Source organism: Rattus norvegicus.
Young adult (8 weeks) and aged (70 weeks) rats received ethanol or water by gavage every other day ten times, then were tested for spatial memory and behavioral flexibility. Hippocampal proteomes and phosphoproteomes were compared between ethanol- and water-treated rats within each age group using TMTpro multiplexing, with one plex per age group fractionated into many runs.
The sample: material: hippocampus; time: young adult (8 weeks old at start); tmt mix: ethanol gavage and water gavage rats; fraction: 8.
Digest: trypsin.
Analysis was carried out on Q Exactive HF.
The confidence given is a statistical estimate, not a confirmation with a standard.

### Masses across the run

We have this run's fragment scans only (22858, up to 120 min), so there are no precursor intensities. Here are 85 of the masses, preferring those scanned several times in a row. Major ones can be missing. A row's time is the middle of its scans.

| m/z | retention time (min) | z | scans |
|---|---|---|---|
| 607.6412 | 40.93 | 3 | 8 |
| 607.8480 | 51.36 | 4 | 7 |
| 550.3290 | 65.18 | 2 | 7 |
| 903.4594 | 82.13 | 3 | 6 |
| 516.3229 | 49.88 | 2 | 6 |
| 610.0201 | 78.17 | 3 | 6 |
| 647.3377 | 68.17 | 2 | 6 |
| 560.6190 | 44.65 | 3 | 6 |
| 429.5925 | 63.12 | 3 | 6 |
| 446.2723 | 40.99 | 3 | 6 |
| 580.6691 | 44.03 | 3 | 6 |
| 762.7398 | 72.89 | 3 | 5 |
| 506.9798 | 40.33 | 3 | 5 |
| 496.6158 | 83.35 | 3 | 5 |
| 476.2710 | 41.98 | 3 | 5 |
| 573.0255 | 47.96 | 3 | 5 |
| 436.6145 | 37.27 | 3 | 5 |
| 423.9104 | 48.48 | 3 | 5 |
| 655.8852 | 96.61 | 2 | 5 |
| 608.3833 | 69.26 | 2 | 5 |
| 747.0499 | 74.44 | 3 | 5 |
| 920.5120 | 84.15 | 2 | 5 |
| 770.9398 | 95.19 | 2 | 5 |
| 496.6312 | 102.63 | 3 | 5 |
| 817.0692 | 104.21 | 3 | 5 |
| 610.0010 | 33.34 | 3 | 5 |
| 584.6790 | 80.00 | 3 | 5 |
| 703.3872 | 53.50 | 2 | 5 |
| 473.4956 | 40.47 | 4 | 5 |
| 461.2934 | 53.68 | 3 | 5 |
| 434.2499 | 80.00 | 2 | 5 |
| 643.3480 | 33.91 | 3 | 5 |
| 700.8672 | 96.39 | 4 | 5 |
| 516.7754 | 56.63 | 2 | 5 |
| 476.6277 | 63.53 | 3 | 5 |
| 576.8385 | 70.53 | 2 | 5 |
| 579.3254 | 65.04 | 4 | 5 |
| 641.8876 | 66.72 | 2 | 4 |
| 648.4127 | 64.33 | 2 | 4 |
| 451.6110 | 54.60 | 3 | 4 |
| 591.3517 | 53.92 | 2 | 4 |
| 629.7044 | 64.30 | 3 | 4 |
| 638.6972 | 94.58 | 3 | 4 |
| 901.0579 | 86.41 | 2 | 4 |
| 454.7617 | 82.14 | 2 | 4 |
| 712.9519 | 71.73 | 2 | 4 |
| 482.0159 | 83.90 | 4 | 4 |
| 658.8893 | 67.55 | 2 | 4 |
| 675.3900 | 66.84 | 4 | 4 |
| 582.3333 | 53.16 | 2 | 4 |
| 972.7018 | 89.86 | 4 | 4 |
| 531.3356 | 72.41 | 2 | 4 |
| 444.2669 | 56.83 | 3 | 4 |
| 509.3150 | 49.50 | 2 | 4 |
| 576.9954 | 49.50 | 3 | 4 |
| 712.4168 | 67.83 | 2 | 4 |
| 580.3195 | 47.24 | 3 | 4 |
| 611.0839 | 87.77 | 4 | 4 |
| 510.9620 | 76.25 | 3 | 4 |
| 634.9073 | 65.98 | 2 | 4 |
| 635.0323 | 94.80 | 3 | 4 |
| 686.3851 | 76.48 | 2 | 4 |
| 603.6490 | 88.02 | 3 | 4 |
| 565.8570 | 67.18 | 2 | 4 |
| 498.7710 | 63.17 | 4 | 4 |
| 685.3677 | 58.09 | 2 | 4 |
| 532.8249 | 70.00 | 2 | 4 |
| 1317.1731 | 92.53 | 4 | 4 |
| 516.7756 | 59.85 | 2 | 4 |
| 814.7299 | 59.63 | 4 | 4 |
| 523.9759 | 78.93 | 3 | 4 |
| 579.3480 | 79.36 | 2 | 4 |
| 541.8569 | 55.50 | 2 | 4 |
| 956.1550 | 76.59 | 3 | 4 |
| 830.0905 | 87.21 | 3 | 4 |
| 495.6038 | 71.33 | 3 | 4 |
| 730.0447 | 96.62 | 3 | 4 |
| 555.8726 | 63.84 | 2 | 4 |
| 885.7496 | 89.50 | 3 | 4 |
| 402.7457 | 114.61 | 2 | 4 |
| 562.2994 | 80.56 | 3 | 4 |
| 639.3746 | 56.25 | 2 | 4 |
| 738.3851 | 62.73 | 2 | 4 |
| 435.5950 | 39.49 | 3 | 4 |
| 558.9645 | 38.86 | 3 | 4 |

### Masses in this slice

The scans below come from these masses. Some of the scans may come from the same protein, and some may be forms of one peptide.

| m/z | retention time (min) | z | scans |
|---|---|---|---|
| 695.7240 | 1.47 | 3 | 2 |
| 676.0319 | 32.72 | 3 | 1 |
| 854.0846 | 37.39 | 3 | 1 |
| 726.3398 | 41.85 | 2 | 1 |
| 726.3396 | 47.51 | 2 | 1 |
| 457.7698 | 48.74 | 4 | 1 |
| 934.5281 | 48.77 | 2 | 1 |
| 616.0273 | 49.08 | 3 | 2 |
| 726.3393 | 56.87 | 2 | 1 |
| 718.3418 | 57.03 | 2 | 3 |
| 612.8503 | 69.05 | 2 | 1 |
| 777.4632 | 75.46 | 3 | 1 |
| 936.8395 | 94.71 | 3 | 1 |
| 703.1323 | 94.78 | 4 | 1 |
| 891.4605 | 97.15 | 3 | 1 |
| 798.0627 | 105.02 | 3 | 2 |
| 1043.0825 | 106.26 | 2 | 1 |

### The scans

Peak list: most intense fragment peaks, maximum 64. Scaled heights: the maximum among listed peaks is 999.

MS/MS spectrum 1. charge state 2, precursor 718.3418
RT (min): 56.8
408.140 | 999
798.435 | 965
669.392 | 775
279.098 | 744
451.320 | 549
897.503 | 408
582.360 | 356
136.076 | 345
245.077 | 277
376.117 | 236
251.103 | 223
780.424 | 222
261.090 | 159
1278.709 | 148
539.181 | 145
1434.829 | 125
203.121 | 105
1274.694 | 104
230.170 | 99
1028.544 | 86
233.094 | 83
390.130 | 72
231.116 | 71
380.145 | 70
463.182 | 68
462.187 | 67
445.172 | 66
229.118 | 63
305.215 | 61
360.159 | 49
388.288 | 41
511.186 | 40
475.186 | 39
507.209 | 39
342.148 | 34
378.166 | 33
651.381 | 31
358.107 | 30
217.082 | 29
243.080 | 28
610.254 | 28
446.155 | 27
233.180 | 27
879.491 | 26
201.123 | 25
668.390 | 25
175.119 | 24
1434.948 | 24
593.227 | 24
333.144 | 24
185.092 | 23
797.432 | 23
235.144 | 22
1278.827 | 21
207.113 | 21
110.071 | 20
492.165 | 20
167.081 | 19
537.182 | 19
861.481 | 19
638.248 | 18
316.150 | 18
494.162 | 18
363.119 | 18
Peptide call: YDEMVESMK(tmtpro) - confident, 99%
Protein: 14-3-3 protein epsilon (Ywhae, P62260)
Fragment assignments: 136.076 = immonium Y, 201.123 = int. VE-CO, 203.121 = int. MV-CO, 217.082 = int. ES, 229.118 = int. VE, 231.116 = int. MV, 245.077 = int. DE, 251.103 = a2+, 261.090 = b2-H2O+, 279.098 = b2+, 305.215 = whole tag, 316.150 = int. VES, 342.148 = int. EMV-H2O, 358.107 = int. DEM-H2O, 360.159 = int. EMV, 376.117 = int. DEM, 380.145 = a3+, 390.130 = b3-H2O+, 408.140 = b3+, 451.320 = y1+, 475.186 = int. DEMV, 511.186 = a4+, 539.181 = b4+, 582.360 = y2+, 610.254 = a5+, 638.248 = b5+, 651.381 = y3-H2O+, 669.392 = y3+, 780.424 = y4-H2O+, 798.435 = y4+, 879.491 = y5-H2O+, 897.503 = y5+, 1028.544 = y6+

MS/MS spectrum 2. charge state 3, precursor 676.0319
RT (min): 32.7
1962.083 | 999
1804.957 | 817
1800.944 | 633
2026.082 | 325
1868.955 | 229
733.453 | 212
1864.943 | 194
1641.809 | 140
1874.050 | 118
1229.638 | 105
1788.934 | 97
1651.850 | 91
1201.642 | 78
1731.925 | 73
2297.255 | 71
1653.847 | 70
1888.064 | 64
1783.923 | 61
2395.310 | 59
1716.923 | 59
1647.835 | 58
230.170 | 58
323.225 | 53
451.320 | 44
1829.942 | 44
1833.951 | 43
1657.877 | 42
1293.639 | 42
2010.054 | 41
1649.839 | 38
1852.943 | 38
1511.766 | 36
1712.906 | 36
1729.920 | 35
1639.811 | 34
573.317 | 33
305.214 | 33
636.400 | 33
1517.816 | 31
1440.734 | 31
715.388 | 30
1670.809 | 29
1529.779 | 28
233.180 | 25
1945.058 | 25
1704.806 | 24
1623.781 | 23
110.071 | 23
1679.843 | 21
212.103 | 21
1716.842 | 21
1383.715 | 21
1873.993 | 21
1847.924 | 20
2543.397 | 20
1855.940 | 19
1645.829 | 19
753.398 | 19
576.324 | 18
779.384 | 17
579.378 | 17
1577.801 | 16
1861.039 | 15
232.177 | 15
Peptide call: (tmtpro)-GM(ox)MRPNASQPGGAK(tmtpro) - possible, 60%; (tmtpro)-GMM(ox)RPNASQPGGAK(tmtpro) - unlikely, 30%
The fragments leave the site open.
Protein: IQ motif and Sec7 domain ArfGEF 2 (Iqsec2, A0A8I6GKX8)
Fragment assignments (first sequence): 305.214 = whole tag, 451.320 = y1+, 579.378 = y3+, 636.400 = y4+, 733.453 = y5+, 779.384 = b4-NH3+, 1229.638 = b9-CH4SO+, 1293.639 = b9+, 1383.715 = b11-CH4SO+, 1440.734 = b12-CH4SO+, 1511.766 = b13-CH4SO+, 1517.816 = y12+, 1647.835 = y13-NH3+, 2026.082 = prec+

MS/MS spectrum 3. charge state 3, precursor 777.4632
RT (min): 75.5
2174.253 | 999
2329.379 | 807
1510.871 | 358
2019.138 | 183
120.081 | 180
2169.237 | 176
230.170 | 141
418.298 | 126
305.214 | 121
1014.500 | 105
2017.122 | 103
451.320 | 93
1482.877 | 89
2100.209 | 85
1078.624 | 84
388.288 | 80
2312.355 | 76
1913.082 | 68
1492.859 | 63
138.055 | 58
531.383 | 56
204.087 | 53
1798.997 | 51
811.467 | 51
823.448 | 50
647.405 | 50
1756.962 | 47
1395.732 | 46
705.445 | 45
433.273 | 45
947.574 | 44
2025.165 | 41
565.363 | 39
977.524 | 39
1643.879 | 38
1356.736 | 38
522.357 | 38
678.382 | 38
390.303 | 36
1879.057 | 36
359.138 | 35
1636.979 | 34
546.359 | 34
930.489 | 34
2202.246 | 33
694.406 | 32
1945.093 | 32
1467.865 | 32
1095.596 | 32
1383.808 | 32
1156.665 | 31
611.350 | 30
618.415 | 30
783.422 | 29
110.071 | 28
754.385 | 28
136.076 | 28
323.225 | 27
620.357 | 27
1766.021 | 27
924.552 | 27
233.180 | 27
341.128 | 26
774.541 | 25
Peptide call: (tmtpro)-IISSIEQK(tmtpro)EENK(tmtpro) - probable, 90%
Protein: 14-3-3 protein epsilon (Ywhae, P62260)
Fragment assignments: 305.214 = whole tag, 390.303 = a1+, 418.298 = b1+, 451.320 = y1+, 531.383 = b2+, 565.363 = y2+, 618.415 = b3+, 694.406 = y3+, 705.445 = b4+, 823.448 = y4+, 947.574 = b6+, 1383.808 = y6+, 1636.979 = b9+, 1766.021 = b10+, 1913.082 = y11+

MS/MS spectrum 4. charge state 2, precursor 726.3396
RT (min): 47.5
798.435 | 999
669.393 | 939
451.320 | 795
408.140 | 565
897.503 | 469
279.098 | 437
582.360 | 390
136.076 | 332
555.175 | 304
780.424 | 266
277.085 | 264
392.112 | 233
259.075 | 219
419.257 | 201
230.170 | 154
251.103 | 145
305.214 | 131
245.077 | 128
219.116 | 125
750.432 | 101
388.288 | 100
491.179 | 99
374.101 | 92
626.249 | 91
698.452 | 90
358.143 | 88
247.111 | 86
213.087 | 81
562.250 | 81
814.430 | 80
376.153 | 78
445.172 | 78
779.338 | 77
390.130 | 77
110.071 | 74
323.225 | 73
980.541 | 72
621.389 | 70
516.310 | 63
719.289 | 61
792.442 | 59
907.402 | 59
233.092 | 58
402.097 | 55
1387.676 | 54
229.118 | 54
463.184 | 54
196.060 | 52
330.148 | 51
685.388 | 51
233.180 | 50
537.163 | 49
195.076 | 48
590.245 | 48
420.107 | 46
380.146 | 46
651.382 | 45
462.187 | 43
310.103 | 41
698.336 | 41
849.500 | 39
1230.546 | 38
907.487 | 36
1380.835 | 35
Compared with scan 1, this peptide measures about 16.00 Da heavier. Shared peaks include that scan's b2+, b3+, y1+, y2+, y3+, y4+ and y5+. Moved by the same mass: that scan's b4+ to 555.175.
Peptide call: YDEM(ox)VESMK(tmtpro) - confident, 99%
Protein: 14-3-3 protein epsilon (Ywhae, P62260)
Fragment assignments: 136.076 = immonium Y, 219.116 = int. M(ox)V-CO, 229.118 = int. VE, 245.077 = int. DE, 247.111 = int. M(ox)V, 251.103 = a2+, 259.075 = int. EM(ox)-H2O, 277.085 = int. EM(ox), 279.098 = b2+, 305.214 = whole tag, 358.143 = int. EM(ox)V-H2O, 374.101 = int. DEM(ox)-H2O, 376.153 = int. EM(ox)V, 380.146 = a3+, 390.130 = b3-H2O+, 392.112 = int. DEM(ox), 408.140 = b3+, 451.320 = y1+, 463.184 = int. M(ox)VES, 491.179 = b4-CH4SO+, 537.163 = b4-H2O+, 555.175 = b4+, 582.360 = y2+, 590.245 = b5-CH4SO+, 651.382 = y3-H2O+, 669.393 = y3+, 719.289 = b6-CH4SO+, 780.424 = y4-H2O+, 798.435 = y4+, 897.503 = y5+, 980.541 = y6-CH4SO+

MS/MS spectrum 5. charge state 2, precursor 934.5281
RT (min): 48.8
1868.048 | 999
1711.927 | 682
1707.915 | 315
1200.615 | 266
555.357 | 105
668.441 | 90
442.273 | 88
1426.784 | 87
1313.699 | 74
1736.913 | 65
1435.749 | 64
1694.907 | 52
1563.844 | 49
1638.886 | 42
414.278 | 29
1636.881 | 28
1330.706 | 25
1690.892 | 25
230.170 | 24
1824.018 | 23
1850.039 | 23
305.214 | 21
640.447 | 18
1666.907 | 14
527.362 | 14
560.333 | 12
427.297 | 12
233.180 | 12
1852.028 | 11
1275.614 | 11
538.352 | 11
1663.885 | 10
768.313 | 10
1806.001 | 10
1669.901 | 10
Peptide call: (tmtpro)-HLIPAANTGESK(tmtpro) + a sodium ion in place of a proton (+21.982 Da) (site open) - possible, 40%
Protein: 14-3-3 protein epsilon (Ywhae, P62260), if the peptide is right
Fragment assignments: 305.214 = whole tag, 414.278 = a1+, 442.273 = b1+, 527.362 = a2+, 538.352 = y2+, 555.357 = b2+, 640.447 = a3+, 668.441 = b3+, 1200.615 = y9+, 1313.699 = y10+, 1330.706 = b10+, 1426.784 = y11+, 1868.048 = prec+

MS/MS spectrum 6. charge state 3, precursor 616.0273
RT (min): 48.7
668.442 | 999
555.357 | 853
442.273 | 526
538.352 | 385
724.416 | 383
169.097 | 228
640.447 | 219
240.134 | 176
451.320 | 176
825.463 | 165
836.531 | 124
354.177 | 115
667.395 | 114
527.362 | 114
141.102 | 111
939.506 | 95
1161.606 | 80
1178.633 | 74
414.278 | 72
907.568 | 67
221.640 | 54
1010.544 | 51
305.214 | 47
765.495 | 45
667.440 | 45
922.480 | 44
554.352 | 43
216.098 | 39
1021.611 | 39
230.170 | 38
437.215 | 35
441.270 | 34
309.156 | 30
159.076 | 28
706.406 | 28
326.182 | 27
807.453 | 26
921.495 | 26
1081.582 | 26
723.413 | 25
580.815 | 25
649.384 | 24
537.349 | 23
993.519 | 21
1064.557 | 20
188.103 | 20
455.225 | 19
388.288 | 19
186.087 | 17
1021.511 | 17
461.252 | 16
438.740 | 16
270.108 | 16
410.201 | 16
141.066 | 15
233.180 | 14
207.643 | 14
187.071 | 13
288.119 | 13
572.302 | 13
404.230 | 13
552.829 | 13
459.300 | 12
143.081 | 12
Peptide call: (tmtpro)-HLIPAANTGESK(tmtpro) - confident, 99%
Protein: 14-3-3 protein epsilon (Ywhae, P62260)
Fragment assignments: 141.066 = int. TG-H2O, 141.102 = int. PA-CO, 143.081 = int. AA, 159.076 = int. TG, 169.097 = int. PA, 186.087 = int. AN, 187.071 = int. GE, 188.103 = int. NT-CO, 216.098 = int. NT, 221.640 = b1++, 240.134 = int. PAA, 270.108 = int. TGE-H2O, 288.119 = int. TGE, 305.214 = whole tag, 354.177 = int. PAAN, 404.230 = y5-H2O++, 414.278 = a1+, 442.273 = b1+, 451.320 = y1+, 455.225 = int. PAANT, 461.252 = y6-H2O++, 527.362 = a2+, 537.349 = b2-H2O+, 538.352 = y2+, 552.829 = b8-H2O++, 555.357 = b2+, 580.815 = y9-H2O++, 640.447 = a3+, 649.384 = y3-H2O+, 667.395 = y3+, 668.442 = b3+, 706.406 = y4-H2O+, 724.416 = y4+, 765.495 = b4+, 807.453 = y5-H2O+, 825.463 = y5+, 836.531 = b5+, 907.568 = b6+, 921.495 = y6-H2O+, 922.480 = y6-NH3+, 939.506 = y6+, 993.519 = y7-NH3+, 1010.544 = y7+, 1021.611 = b7+, 1064.557 = y8-NH3+, 1081.582 = y8+, 1161.606 = y9-NH3+, 1178.633 = y9+

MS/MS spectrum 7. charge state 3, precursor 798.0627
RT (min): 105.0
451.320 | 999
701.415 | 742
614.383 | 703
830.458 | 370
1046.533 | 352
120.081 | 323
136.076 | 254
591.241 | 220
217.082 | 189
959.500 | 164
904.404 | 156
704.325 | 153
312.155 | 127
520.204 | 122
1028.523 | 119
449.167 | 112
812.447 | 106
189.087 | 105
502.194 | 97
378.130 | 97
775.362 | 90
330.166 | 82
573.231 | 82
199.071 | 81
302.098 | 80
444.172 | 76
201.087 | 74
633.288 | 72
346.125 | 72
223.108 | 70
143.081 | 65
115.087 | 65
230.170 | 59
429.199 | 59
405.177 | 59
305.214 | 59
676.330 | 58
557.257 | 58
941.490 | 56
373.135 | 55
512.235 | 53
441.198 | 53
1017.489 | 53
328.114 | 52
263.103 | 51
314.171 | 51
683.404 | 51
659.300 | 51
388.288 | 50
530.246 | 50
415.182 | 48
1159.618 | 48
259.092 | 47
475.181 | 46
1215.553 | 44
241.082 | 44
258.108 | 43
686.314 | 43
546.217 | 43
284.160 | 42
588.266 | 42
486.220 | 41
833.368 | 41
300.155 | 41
Peptide call: AAFDDAIAELDTLSEESYK(tmtpro) - confident, 99%
Protein: 14-3-3 protein epsilon (Ywhae, P62260)
Fragment assignments: 115.087 = a2+, 120.081 = immonium F, 136.076 = immonium Y, 143.081 = b2+, 189.087 = int. DT-CO, 199.071 = int. DT-H2O, 201.087 = int. AE, 217.082 = int. DT, 241.082 = int. EE-H2O, 259.092 = int. EE, 263.103 = int. FD, 300.155 = int. DAI, 302.098 = int. DDA, 305.214 = whole tag, 312.155 = int. LDT-H2O, 314.171 = int. IAE, 328.114 = int. SEE-H2O, 330.166 = int. LDT, 346.125 = int. SEE, 378.130 = int. FDD, 405.177 = b4+, 415.182 = int. DDAI, 429.199 = int. AELD, 449.167 = int. AFDD, 451.320 = y1+, 502.194 = b5-H2O+, 520.204 = b5+, 573.231 = b6-H2O+, 591.241 = b6+, 614.383 = y2+, 676.330 = a7+, 683.404 = y3-H2O+, 686.314 = b7-H2O+, 701.415 = y3+, 704.325 = b7+, 775.362 = b8+, 812.447 = y4-H2O+, 830.458 = y4+, 904.404 = b9+, 941.490 = y5-H2O+, 959.500 = y5+, 1017.489 = b10+, 1028.523 = y6-H2O+, 1046.533 = y6+, 1159.618 = y7+, 1215.553 = b12-H2O+

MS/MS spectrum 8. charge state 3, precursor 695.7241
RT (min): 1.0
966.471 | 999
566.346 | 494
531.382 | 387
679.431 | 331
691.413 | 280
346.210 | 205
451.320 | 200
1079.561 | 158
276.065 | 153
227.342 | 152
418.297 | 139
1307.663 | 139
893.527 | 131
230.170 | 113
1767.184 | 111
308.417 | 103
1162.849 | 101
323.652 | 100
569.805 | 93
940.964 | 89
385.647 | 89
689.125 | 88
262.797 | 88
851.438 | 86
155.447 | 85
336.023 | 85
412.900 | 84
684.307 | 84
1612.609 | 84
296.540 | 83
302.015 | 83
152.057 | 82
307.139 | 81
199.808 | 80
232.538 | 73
Peptide call: (tmtpro)-LIC(cam)C(cam)DILDVLDK(tmtpro) - confident, 99%
Protein: 14-3-3 protein epsilon (Ywhae, P62260)
Fragment assignments: 276.065 = int. C(cam)D, 418.297 = b1+, 451.320 = y1+, 531.382 = b2+, 566.346 = y2+, 679.431 = y3+, 691.413 = b3+, 851.438 = b4+, 893.527 = y5+, 966.471 = b5+, 1079.561 = b6+, 1307.663 = b8+

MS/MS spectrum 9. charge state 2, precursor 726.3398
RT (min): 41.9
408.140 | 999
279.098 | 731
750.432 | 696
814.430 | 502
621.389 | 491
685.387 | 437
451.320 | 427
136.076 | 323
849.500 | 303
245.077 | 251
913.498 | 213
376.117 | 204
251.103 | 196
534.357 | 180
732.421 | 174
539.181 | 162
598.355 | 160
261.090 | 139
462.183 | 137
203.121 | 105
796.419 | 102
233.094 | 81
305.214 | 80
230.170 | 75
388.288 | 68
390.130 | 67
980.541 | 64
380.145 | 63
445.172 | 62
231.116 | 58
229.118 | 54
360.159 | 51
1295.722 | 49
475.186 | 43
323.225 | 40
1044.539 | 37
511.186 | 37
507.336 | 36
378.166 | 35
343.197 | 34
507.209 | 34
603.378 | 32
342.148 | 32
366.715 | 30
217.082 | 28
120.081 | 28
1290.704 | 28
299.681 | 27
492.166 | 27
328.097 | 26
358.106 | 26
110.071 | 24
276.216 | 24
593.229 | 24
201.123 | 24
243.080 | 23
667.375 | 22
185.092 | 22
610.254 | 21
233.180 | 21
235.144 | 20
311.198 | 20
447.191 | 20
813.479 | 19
Same precursor as scan 4, but 6 min earlier. A modification may sit on another residue here, which would move the fragments between the two sites. Shared peaks include that scan's b2+, b3+ and y1+.
Peptide call: YDEMVESM(ox)K(tmtpro) - confident, 99%
Protein: 14-3-3 protein epsilon (Ywhae, P62260)
Fragment assignments: 136.076 = immonium Y, 201.123 = int. VE-CO, 203.121 = int. MV-CO, 217.082 = int. ES, 229.118 = int. VE, 231.116 = int. MV, 245.077 = int. DE, 251.103 = a2+, 261.090 = b2-H2O+, 279.098 = b2+, 305.214 = whole tag, 342.148 = int. EMV-H2O, 358.106 = int. DEM-H2O, 360.159 = int. EMV, 376.117 = int. DEM, 380.145 = a3+, 390.130 = b3-H2O+, 408.140 = b3+, 447.191 = int. MVES, 451.320 = y1+, 475.186 = int. DEMV, 511.186 = a4+, 534.357 = y2-CH4SO+, 539.181 = b4+, 598.355 = y2+, 621.389 = y3-CH4SO+, 667.375 = y3-H2O+, 685.387 = y3+, 750.432 = y4-CH4SO+, 796.419 = y4-H2O+, 814.430 = y4+, 849.500 = y5-CH4SO+, 913.498 = y5+, 980.541 = y6-CH4SO+, 1044.539 = y6+

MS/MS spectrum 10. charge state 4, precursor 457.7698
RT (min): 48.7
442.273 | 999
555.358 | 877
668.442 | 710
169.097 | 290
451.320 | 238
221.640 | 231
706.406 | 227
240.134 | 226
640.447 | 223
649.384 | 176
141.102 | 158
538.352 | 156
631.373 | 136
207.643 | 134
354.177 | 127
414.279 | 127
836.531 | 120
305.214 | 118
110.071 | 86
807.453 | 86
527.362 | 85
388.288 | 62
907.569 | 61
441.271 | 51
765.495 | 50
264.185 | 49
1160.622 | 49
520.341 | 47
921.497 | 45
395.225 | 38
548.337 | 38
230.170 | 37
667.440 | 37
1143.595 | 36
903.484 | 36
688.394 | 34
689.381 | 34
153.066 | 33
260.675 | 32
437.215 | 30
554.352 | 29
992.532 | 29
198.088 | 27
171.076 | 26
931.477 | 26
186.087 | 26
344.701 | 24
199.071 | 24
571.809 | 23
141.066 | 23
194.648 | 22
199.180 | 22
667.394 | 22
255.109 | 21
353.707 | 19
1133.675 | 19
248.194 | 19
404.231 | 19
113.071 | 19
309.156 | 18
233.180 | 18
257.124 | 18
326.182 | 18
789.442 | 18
Peptide call: no confident match

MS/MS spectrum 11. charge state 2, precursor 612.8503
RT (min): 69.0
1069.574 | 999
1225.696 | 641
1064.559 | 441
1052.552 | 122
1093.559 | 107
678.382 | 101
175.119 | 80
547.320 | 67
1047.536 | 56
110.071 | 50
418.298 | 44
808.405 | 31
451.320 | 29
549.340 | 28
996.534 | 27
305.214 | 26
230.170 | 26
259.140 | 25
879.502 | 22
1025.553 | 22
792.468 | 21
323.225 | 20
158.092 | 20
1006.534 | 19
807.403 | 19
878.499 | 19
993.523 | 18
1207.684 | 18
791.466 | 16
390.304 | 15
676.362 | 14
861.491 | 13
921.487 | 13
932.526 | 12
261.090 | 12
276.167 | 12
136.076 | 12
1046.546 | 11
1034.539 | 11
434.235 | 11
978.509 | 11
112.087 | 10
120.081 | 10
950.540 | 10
Peptide call: (tmtpro)-LMELSATR - probable, 90%
Protein: Centrosomal protein 170 (Cep170, A0A0G2K315)
Fragment assignments: 112.087 = immonium R-NH3, 158.092 = y1-NH3+, 175.119 = y1+, 259.140 = y2-NH3+, 276.167 = y2+, 305.214 = whole tag, 390.304 = a1+, 418.298 = b1+, 434.235 = y4+, 547.320 = y5+, 549.340 = b2+, 676.362 = y6+, 678.382 = b3+, 791.466 = b4+, 807.403 = y7+, 878.499 = b5+

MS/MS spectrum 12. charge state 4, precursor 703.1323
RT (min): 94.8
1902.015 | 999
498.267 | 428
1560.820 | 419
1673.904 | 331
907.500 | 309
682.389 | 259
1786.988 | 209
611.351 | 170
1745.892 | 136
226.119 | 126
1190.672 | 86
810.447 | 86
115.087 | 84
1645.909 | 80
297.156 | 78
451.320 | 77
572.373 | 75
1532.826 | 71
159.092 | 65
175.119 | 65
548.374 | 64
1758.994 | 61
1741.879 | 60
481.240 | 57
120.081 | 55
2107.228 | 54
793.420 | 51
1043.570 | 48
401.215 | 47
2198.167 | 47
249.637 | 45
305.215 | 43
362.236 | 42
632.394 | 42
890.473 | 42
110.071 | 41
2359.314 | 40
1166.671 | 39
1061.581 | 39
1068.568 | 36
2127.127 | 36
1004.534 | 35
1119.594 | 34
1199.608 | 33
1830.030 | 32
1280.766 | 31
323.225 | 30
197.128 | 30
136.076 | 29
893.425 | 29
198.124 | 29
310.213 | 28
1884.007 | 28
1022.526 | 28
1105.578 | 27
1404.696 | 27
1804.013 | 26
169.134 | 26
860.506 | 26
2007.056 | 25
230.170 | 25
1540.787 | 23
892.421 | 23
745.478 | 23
Peptide call: (tmtpro)-GPIMMSLRPGSELLDPQALPPER picked at isotope +1 - confident, 99%
Protein: Coronin (Coro2a, A0A0G2QC56)
Fragment assignments: 175.119 = y1+, 198.124 = int. PQ-CO, 226.119 = int. PQ, 249.637 = y4++, 297.156 = int. PQA, 305.215 = whole tag, 362.236 = b1+, 401.215 = y3+, 481.240 = y4-NH3+, 498.267 = y4+, 572.373 = b3+, 611.351 = y5+, 682.389 = y6+, 793.420 = y7-NH3+, 810.447 = y7+, 890.473 = y8-NH3+, 907.500 = y8+, 1022.526 = y9+, 1190.672 = b8+, 1532.826 = a12+, 1560.820 = b12+, 1645.909 = a13+, 1673.904 = b13+, 1758.994 = a14+, 1786.988 = b14+, 1884.007 = b15-H2O+, 1902.015 = b15+, 2127.127 = b17+, 2198.167 = b18+

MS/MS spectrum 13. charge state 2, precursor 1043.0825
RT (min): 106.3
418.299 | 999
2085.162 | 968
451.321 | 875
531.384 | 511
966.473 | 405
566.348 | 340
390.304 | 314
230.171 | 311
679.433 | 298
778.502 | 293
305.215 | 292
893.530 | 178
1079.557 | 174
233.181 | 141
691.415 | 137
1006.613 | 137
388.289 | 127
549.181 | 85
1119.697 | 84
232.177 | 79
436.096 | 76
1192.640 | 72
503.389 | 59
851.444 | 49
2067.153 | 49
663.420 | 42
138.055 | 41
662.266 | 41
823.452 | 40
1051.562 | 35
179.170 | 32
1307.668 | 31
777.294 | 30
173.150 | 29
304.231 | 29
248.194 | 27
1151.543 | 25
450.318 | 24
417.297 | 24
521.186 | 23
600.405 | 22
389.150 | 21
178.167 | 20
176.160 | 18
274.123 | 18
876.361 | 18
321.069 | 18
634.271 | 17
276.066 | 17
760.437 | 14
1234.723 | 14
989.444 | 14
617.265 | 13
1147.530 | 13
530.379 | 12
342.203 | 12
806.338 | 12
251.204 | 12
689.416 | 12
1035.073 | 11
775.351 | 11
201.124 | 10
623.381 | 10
Same neutral mass as scan 8, in a different charge state, but 105 min later. Recurring here: that scan's b4+, b5+, b6+, b8+, y1+, y2+, y3+ and y5+.
Peptide call: (tmtpro)-LIC(cam)C(cam)DILDVLDK(tmtpro) - confident, 99%
Protein: 14-3-3 protein epsilon (Ywhae, P62260)
Fragment assignments: 274.123 = int. IC(cam), 276.066 = int. C(cam)D, 305.215 = whole tag, 321.069 = int. C(cam)C(cam), 342.203 = int. DIL, 389.150 = int. C(cam)DI, 390.304 = a1+, 418.299 = b1+, 436.096 = int. C(cam)C(cam)D, 451.321 = y1+, 503.389 = a2+, 531.384 = b2+, 549.181 = int. IC(cam)C(cam)D, 566.348 = y2+, 663.420 = a3+, 679.433 = y3+, 691.415 = b3+, 778.502 = y4+, 823.452 = a4+, 851.444 = b4+, 893.530 = y5+, 966.473 = b5+, 1006.613 = y6+, 1051.562 = a6+, 1079.557 = b6+, 1119.697 = y7+, 1192.640 = b7+, 1234.723 = y8+, 1307.668 = b8+, 2085.162 = prec+

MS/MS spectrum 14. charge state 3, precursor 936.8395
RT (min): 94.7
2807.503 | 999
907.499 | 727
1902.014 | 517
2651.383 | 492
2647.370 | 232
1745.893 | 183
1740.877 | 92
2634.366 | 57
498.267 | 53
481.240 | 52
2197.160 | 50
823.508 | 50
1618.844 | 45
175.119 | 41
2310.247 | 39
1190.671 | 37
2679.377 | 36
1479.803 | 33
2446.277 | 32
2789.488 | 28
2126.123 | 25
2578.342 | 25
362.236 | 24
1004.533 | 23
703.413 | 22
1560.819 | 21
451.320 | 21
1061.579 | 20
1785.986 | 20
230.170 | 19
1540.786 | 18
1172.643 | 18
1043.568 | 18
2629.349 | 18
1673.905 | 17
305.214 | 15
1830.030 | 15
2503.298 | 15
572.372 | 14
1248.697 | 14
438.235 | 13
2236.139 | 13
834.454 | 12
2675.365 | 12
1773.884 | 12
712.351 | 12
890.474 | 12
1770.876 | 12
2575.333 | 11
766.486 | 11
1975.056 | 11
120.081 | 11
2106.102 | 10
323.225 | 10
Peptide call: (tmtpro)-GPIMMSLRPGSELLDPQALPPER - probable, 90%
Protein: Coronin (Coro2a, A0A0G2QC56)
Fragment assignments: 175.119 = y1+, 305.214 = whole tag, 362.236 = b1+, 481.240 = y4-NH3+, 498.267 = y4+, 572.372 = b3+, 703.413 = b4+, 834.454 = b5+, 890.474 = y8-NH3+, 907.499 = y8+, 1190.671 = b8+, 1248.697 = y11+, 1560.819 = b12+, 1618.844 = y15+, 1673.905 = b13+, 1902.014 = b15+, 1975.056 = y18+, 2106.102 = y19+

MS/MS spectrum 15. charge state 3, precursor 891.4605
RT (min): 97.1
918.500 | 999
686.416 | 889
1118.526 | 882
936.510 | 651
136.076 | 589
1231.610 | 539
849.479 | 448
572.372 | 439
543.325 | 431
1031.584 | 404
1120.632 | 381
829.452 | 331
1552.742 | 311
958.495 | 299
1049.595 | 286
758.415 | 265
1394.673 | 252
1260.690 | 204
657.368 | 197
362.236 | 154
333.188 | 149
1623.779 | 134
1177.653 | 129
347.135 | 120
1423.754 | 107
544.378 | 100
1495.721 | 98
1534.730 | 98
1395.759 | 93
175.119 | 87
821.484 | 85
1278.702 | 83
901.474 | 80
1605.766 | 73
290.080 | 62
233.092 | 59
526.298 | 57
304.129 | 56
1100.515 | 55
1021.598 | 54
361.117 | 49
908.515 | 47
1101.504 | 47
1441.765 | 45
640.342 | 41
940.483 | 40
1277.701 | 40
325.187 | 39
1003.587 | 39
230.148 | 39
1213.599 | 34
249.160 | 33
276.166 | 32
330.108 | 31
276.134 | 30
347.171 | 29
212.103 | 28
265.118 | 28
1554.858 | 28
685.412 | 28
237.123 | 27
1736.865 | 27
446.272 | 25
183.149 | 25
Peptide call: (tmtpro)-GPINYSLAGTYIC(cam)EATNPIGTR - confident, 99%
Protein: Nectin-1 (Nectin1, A6J3U6)
Fragment assignments: 136.076 = immonium Y, 175.119 = y1+, 212.103 = int. NP, 237.123 = int. TY-CO, 265.118 = int. TY, 276.166 = y2+, 290.080 = int. C(cam)E, 325.187 = int. PIN, 333.188 = y3+, 361.117 = int. C(cam)EA, 362.236 = b1+, 446.272 = y4+, 526.298 = y5-NH3+, 543.325 = y5+, 544.378 = a3+, 572.372 = b3+, 640.342 = y6-NH3+, 657.368 = y6+, 686.416 = b4+, 758.415 = y7+, 821.484 = a5+, 829.452 = y8+, 849.479 = b5+, 908.515 = a6+, 918.500 = b6-H2O+, 936.510 = b6+, 940.483 = y9-H2O+, 958.495 = y9+, 1021.598 = a7+, 1031.584 = b7-H2O+, 1049.595 = b7+, 1100.515 = y10-H2O+, 1101.504 = y10-NH3+, 1118.526 = y10+, 1120.632 = b8+, 1177.653 = b9+, 1213.599 = y11-H2O+, 1231.610 = y11+, 1260.690 = b10-H2O+, 1278.702 = b10+, 1394.673 = y12+, 1423.754 = b11-H2O+, 1441.765 = b11+, 1495.721 = y13+, 1534.730 = y14-H2O+, 1552.742 = y14+, 1554.858 = b12+, 1605.766 = y15-H2O+, 1623.779 = y15+, 1736.865 = y16+

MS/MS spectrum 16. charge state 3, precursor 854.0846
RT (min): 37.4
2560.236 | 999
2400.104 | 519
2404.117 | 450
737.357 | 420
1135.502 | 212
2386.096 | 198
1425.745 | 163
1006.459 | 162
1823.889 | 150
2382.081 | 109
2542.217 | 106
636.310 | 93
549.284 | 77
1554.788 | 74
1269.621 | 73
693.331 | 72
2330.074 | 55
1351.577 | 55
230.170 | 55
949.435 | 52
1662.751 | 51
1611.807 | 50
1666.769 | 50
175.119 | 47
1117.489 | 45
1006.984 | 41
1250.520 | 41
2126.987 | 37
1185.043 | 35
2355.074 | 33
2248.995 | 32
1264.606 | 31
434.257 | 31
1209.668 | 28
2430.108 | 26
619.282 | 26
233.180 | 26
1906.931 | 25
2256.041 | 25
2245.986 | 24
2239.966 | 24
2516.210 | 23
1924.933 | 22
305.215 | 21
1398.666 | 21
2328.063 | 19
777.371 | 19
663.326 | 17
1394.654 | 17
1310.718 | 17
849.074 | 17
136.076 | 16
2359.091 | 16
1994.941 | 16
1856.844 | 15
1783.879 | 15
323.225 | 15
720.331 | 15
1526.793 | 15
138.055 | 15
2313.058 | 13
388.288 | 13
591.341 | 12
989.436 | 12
Peptide call: (tmtpro)-EDNNK(tmtpro)TDEGPDTPSYNR - confident, 99%
Protein: Centrosomal protein 170 (Cep170, A0A0G2K315)
Fragment assignments: 136.076 = immonium Y, 175.119 = y1+, 305.215 = whole tag, 434.257 = b1+, 549.284 = b2+, 619.282 = y5-NH3+, 636.310 = y5+, 663.326 = b3+, 720.331 = y6-NH3+, 737.357 = y6+, 777.371 = b4+, 949.435 = y8+, 989.436 = y9-NH3+, 1006.459 = y9+, 1117.489 = y10-H2O+, 1135.502 = y10+, 1185.043 = b16-NH3++, 1209.668 = b5+, 1250.520 = y11+, 1310.718 = b6+, 1351.577 = y12+, 1425.745 = b7+, 1526.793 = a8+, 1554.788 = b8+, 1611.807 = b9+, 1783.879 = y13+, 1823.889 = b11+, 1906.931 = b12-H2O+, 1924.933 = b12+, 1994.941 = y15-NH3+, 2126.987 = y16+, 2560.236 = prec+

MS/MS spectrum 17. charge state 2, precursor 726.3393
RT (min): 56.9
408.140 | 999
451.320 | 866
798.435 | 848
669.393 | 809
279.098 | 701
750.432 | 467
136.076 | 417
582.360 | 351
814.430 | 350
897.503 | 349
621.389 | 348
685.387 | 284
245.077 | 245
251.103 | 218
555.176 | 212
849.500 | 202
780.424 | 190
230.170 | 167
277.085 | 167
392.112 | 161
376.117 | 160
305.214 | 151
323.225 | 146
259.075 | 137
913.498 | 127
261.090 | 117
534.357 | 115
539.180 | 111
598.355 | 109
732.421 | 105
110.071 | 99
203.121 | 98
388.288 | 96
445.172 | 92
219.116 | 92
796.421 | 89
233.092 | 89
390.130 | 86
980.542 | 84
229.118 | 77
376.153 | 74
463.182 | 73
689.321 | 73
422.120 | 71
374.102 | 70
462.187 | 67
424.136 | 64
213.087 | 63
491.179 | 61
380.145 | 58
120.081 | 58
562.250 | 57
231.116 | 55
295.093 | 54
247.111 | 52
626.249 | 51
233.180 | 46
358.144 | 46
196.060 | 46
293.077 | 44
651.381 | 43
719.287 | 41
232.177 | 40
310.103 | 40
The same precursor as scan 4, but 9 min later. Recurring here: scan 4's b2+, b3+, b4+, y1+, y2+, y3+, y4+ and y5+.
Peptide call: YDEM(ox)VESMK(tmtpro) - probable, 90%; YDEMVESM(ox)K(tmtpro) - unlikely, 10%
The fragments leave the site open.
Protein: 14-3-3 protein epsilon (Ywhae, P62260)
Fragment assignments (first sequence): 136.076 = immonium Y, 219.116 = int. M(ox)V-CO, 229.118 = int. VE, 245.077 = int. DE, 247.111 = int. M(ox)V, 251.103 = a2+, 259.075 = int. EM(ox)-H2O, 261.090 = b2-H2O+, 277.085 = int. EM(ox), 279.098 = b2+, 305.214 = whole tag, 358.144 = int. EM(ox)V-H2O, 374.102 = int. DEM(ox)-H2O, 376.153 = int. EM(ox)V, 380.145 = a3+, 390.130 = b3-H2O+, 392.112 = int. DEM(ox), 408.140 = b3+, 451.320 = y1+, 463.182 = int. M(ox)VES, 491.179 = b4-CH4SO+, 555.176 = b4+, 582.360 = y2+, 651.381 = y3-H2O+, 669.393 = y3+, 719.287 = b6-CH4SO+, 780.424 = y4-H2O+, 798.435 = y4+, 897.503 = y5+, 980.542 = y6-CH4SO+

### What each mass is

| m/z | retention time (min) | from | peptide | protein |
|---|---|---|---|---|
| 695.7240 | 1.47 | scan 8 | (tmtpro)-LIC(cam)C(cam)DILDVLDK(tmtpro) | Ywhae |
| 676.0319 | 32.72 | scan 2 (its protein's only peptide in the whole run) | (tmtpro)-GM(ox)MRPNASQPGGAK(tmtpro) (site uncertain) | Iqsec2 (rests on one peptide) |
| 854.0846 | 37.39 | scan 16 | (tmtpro)-EDNNK(tmtpro)TDEGPDTPSYNR | Cep170 |
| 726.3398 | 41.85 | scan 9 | YDEMVESM(ox)K(tmtpro) | Ywhae |
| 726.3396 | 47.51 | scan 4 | YDEM(ox)VESMK(tmtpro) | Ywhae |
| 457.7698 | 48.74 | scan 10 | no label | - |
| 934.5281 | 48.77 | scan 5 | (tmtpro)-HLIPAANTGESK(tmtpro) with a sodium ion in place of a proton (+21.982 Da); the site is not settled (only a guess) | Ywhae, if the peptide is right |
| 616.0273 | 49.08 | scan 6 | (tmtpro)-HLIPAANTGESK(tmtpro) | Ywhae |
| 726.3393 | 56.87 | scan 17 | YDEM(ox)VESMK(tmtpro) (site uncertain) | Ywhae |
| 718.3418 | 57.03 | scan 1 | YDEMVESMK(tmtpro) | Ywhae |
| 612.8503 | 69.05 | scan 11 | (tmtpro)-LMELSATR | Cep170 |
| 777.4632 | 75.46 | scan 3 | (tmtpro)-IISSIEQK(tmtpro)EENK(tmtpro) | Ywhae |
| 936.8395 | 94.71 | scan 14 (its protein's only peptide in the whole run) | (tmtpro)-GPIMMSLRPGSELLDPQALPPER | Coro2a (rests on one peptide) |
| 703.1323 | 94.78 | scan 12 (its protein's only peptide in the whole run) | (tmtpro)-GPIMMSLRPGSELLDPQALPPER picked at isotope +1 | Coro2a (rests on one peptide) |
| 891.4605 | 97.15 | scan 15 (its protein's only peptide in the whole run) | (tmtpro)-GPINYSLAGTYIC(cam)EATNPIGTR | Nectin1 (rests on one peptide) |
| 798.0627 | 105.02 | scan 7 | AAFDDAIAELDTLSEESYK(tmtpro) | Ywhae |
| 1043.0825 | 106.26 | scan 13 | (tmtpro)-LIC(cam)C(cam)DILDVLDK(tmtpro) | Ywhae |

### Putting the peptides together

- Scans 1, 3, 4, 6, 7, 8, 9, 13 and 17: 5 peptides of 14-3-3 protein epsilon (Ywhae, P62260). These scans cover residues 20-28, 62-73, 95-118 and 197-215 of its 255 residues. Scan 5 may belong here too.
- Scans 11 and 16: 2 peptides of Centrosomal protein 170 (Cep170, A0A0G2K315). These scans cover residues 662-669 and 963-979 of its 1650 residues.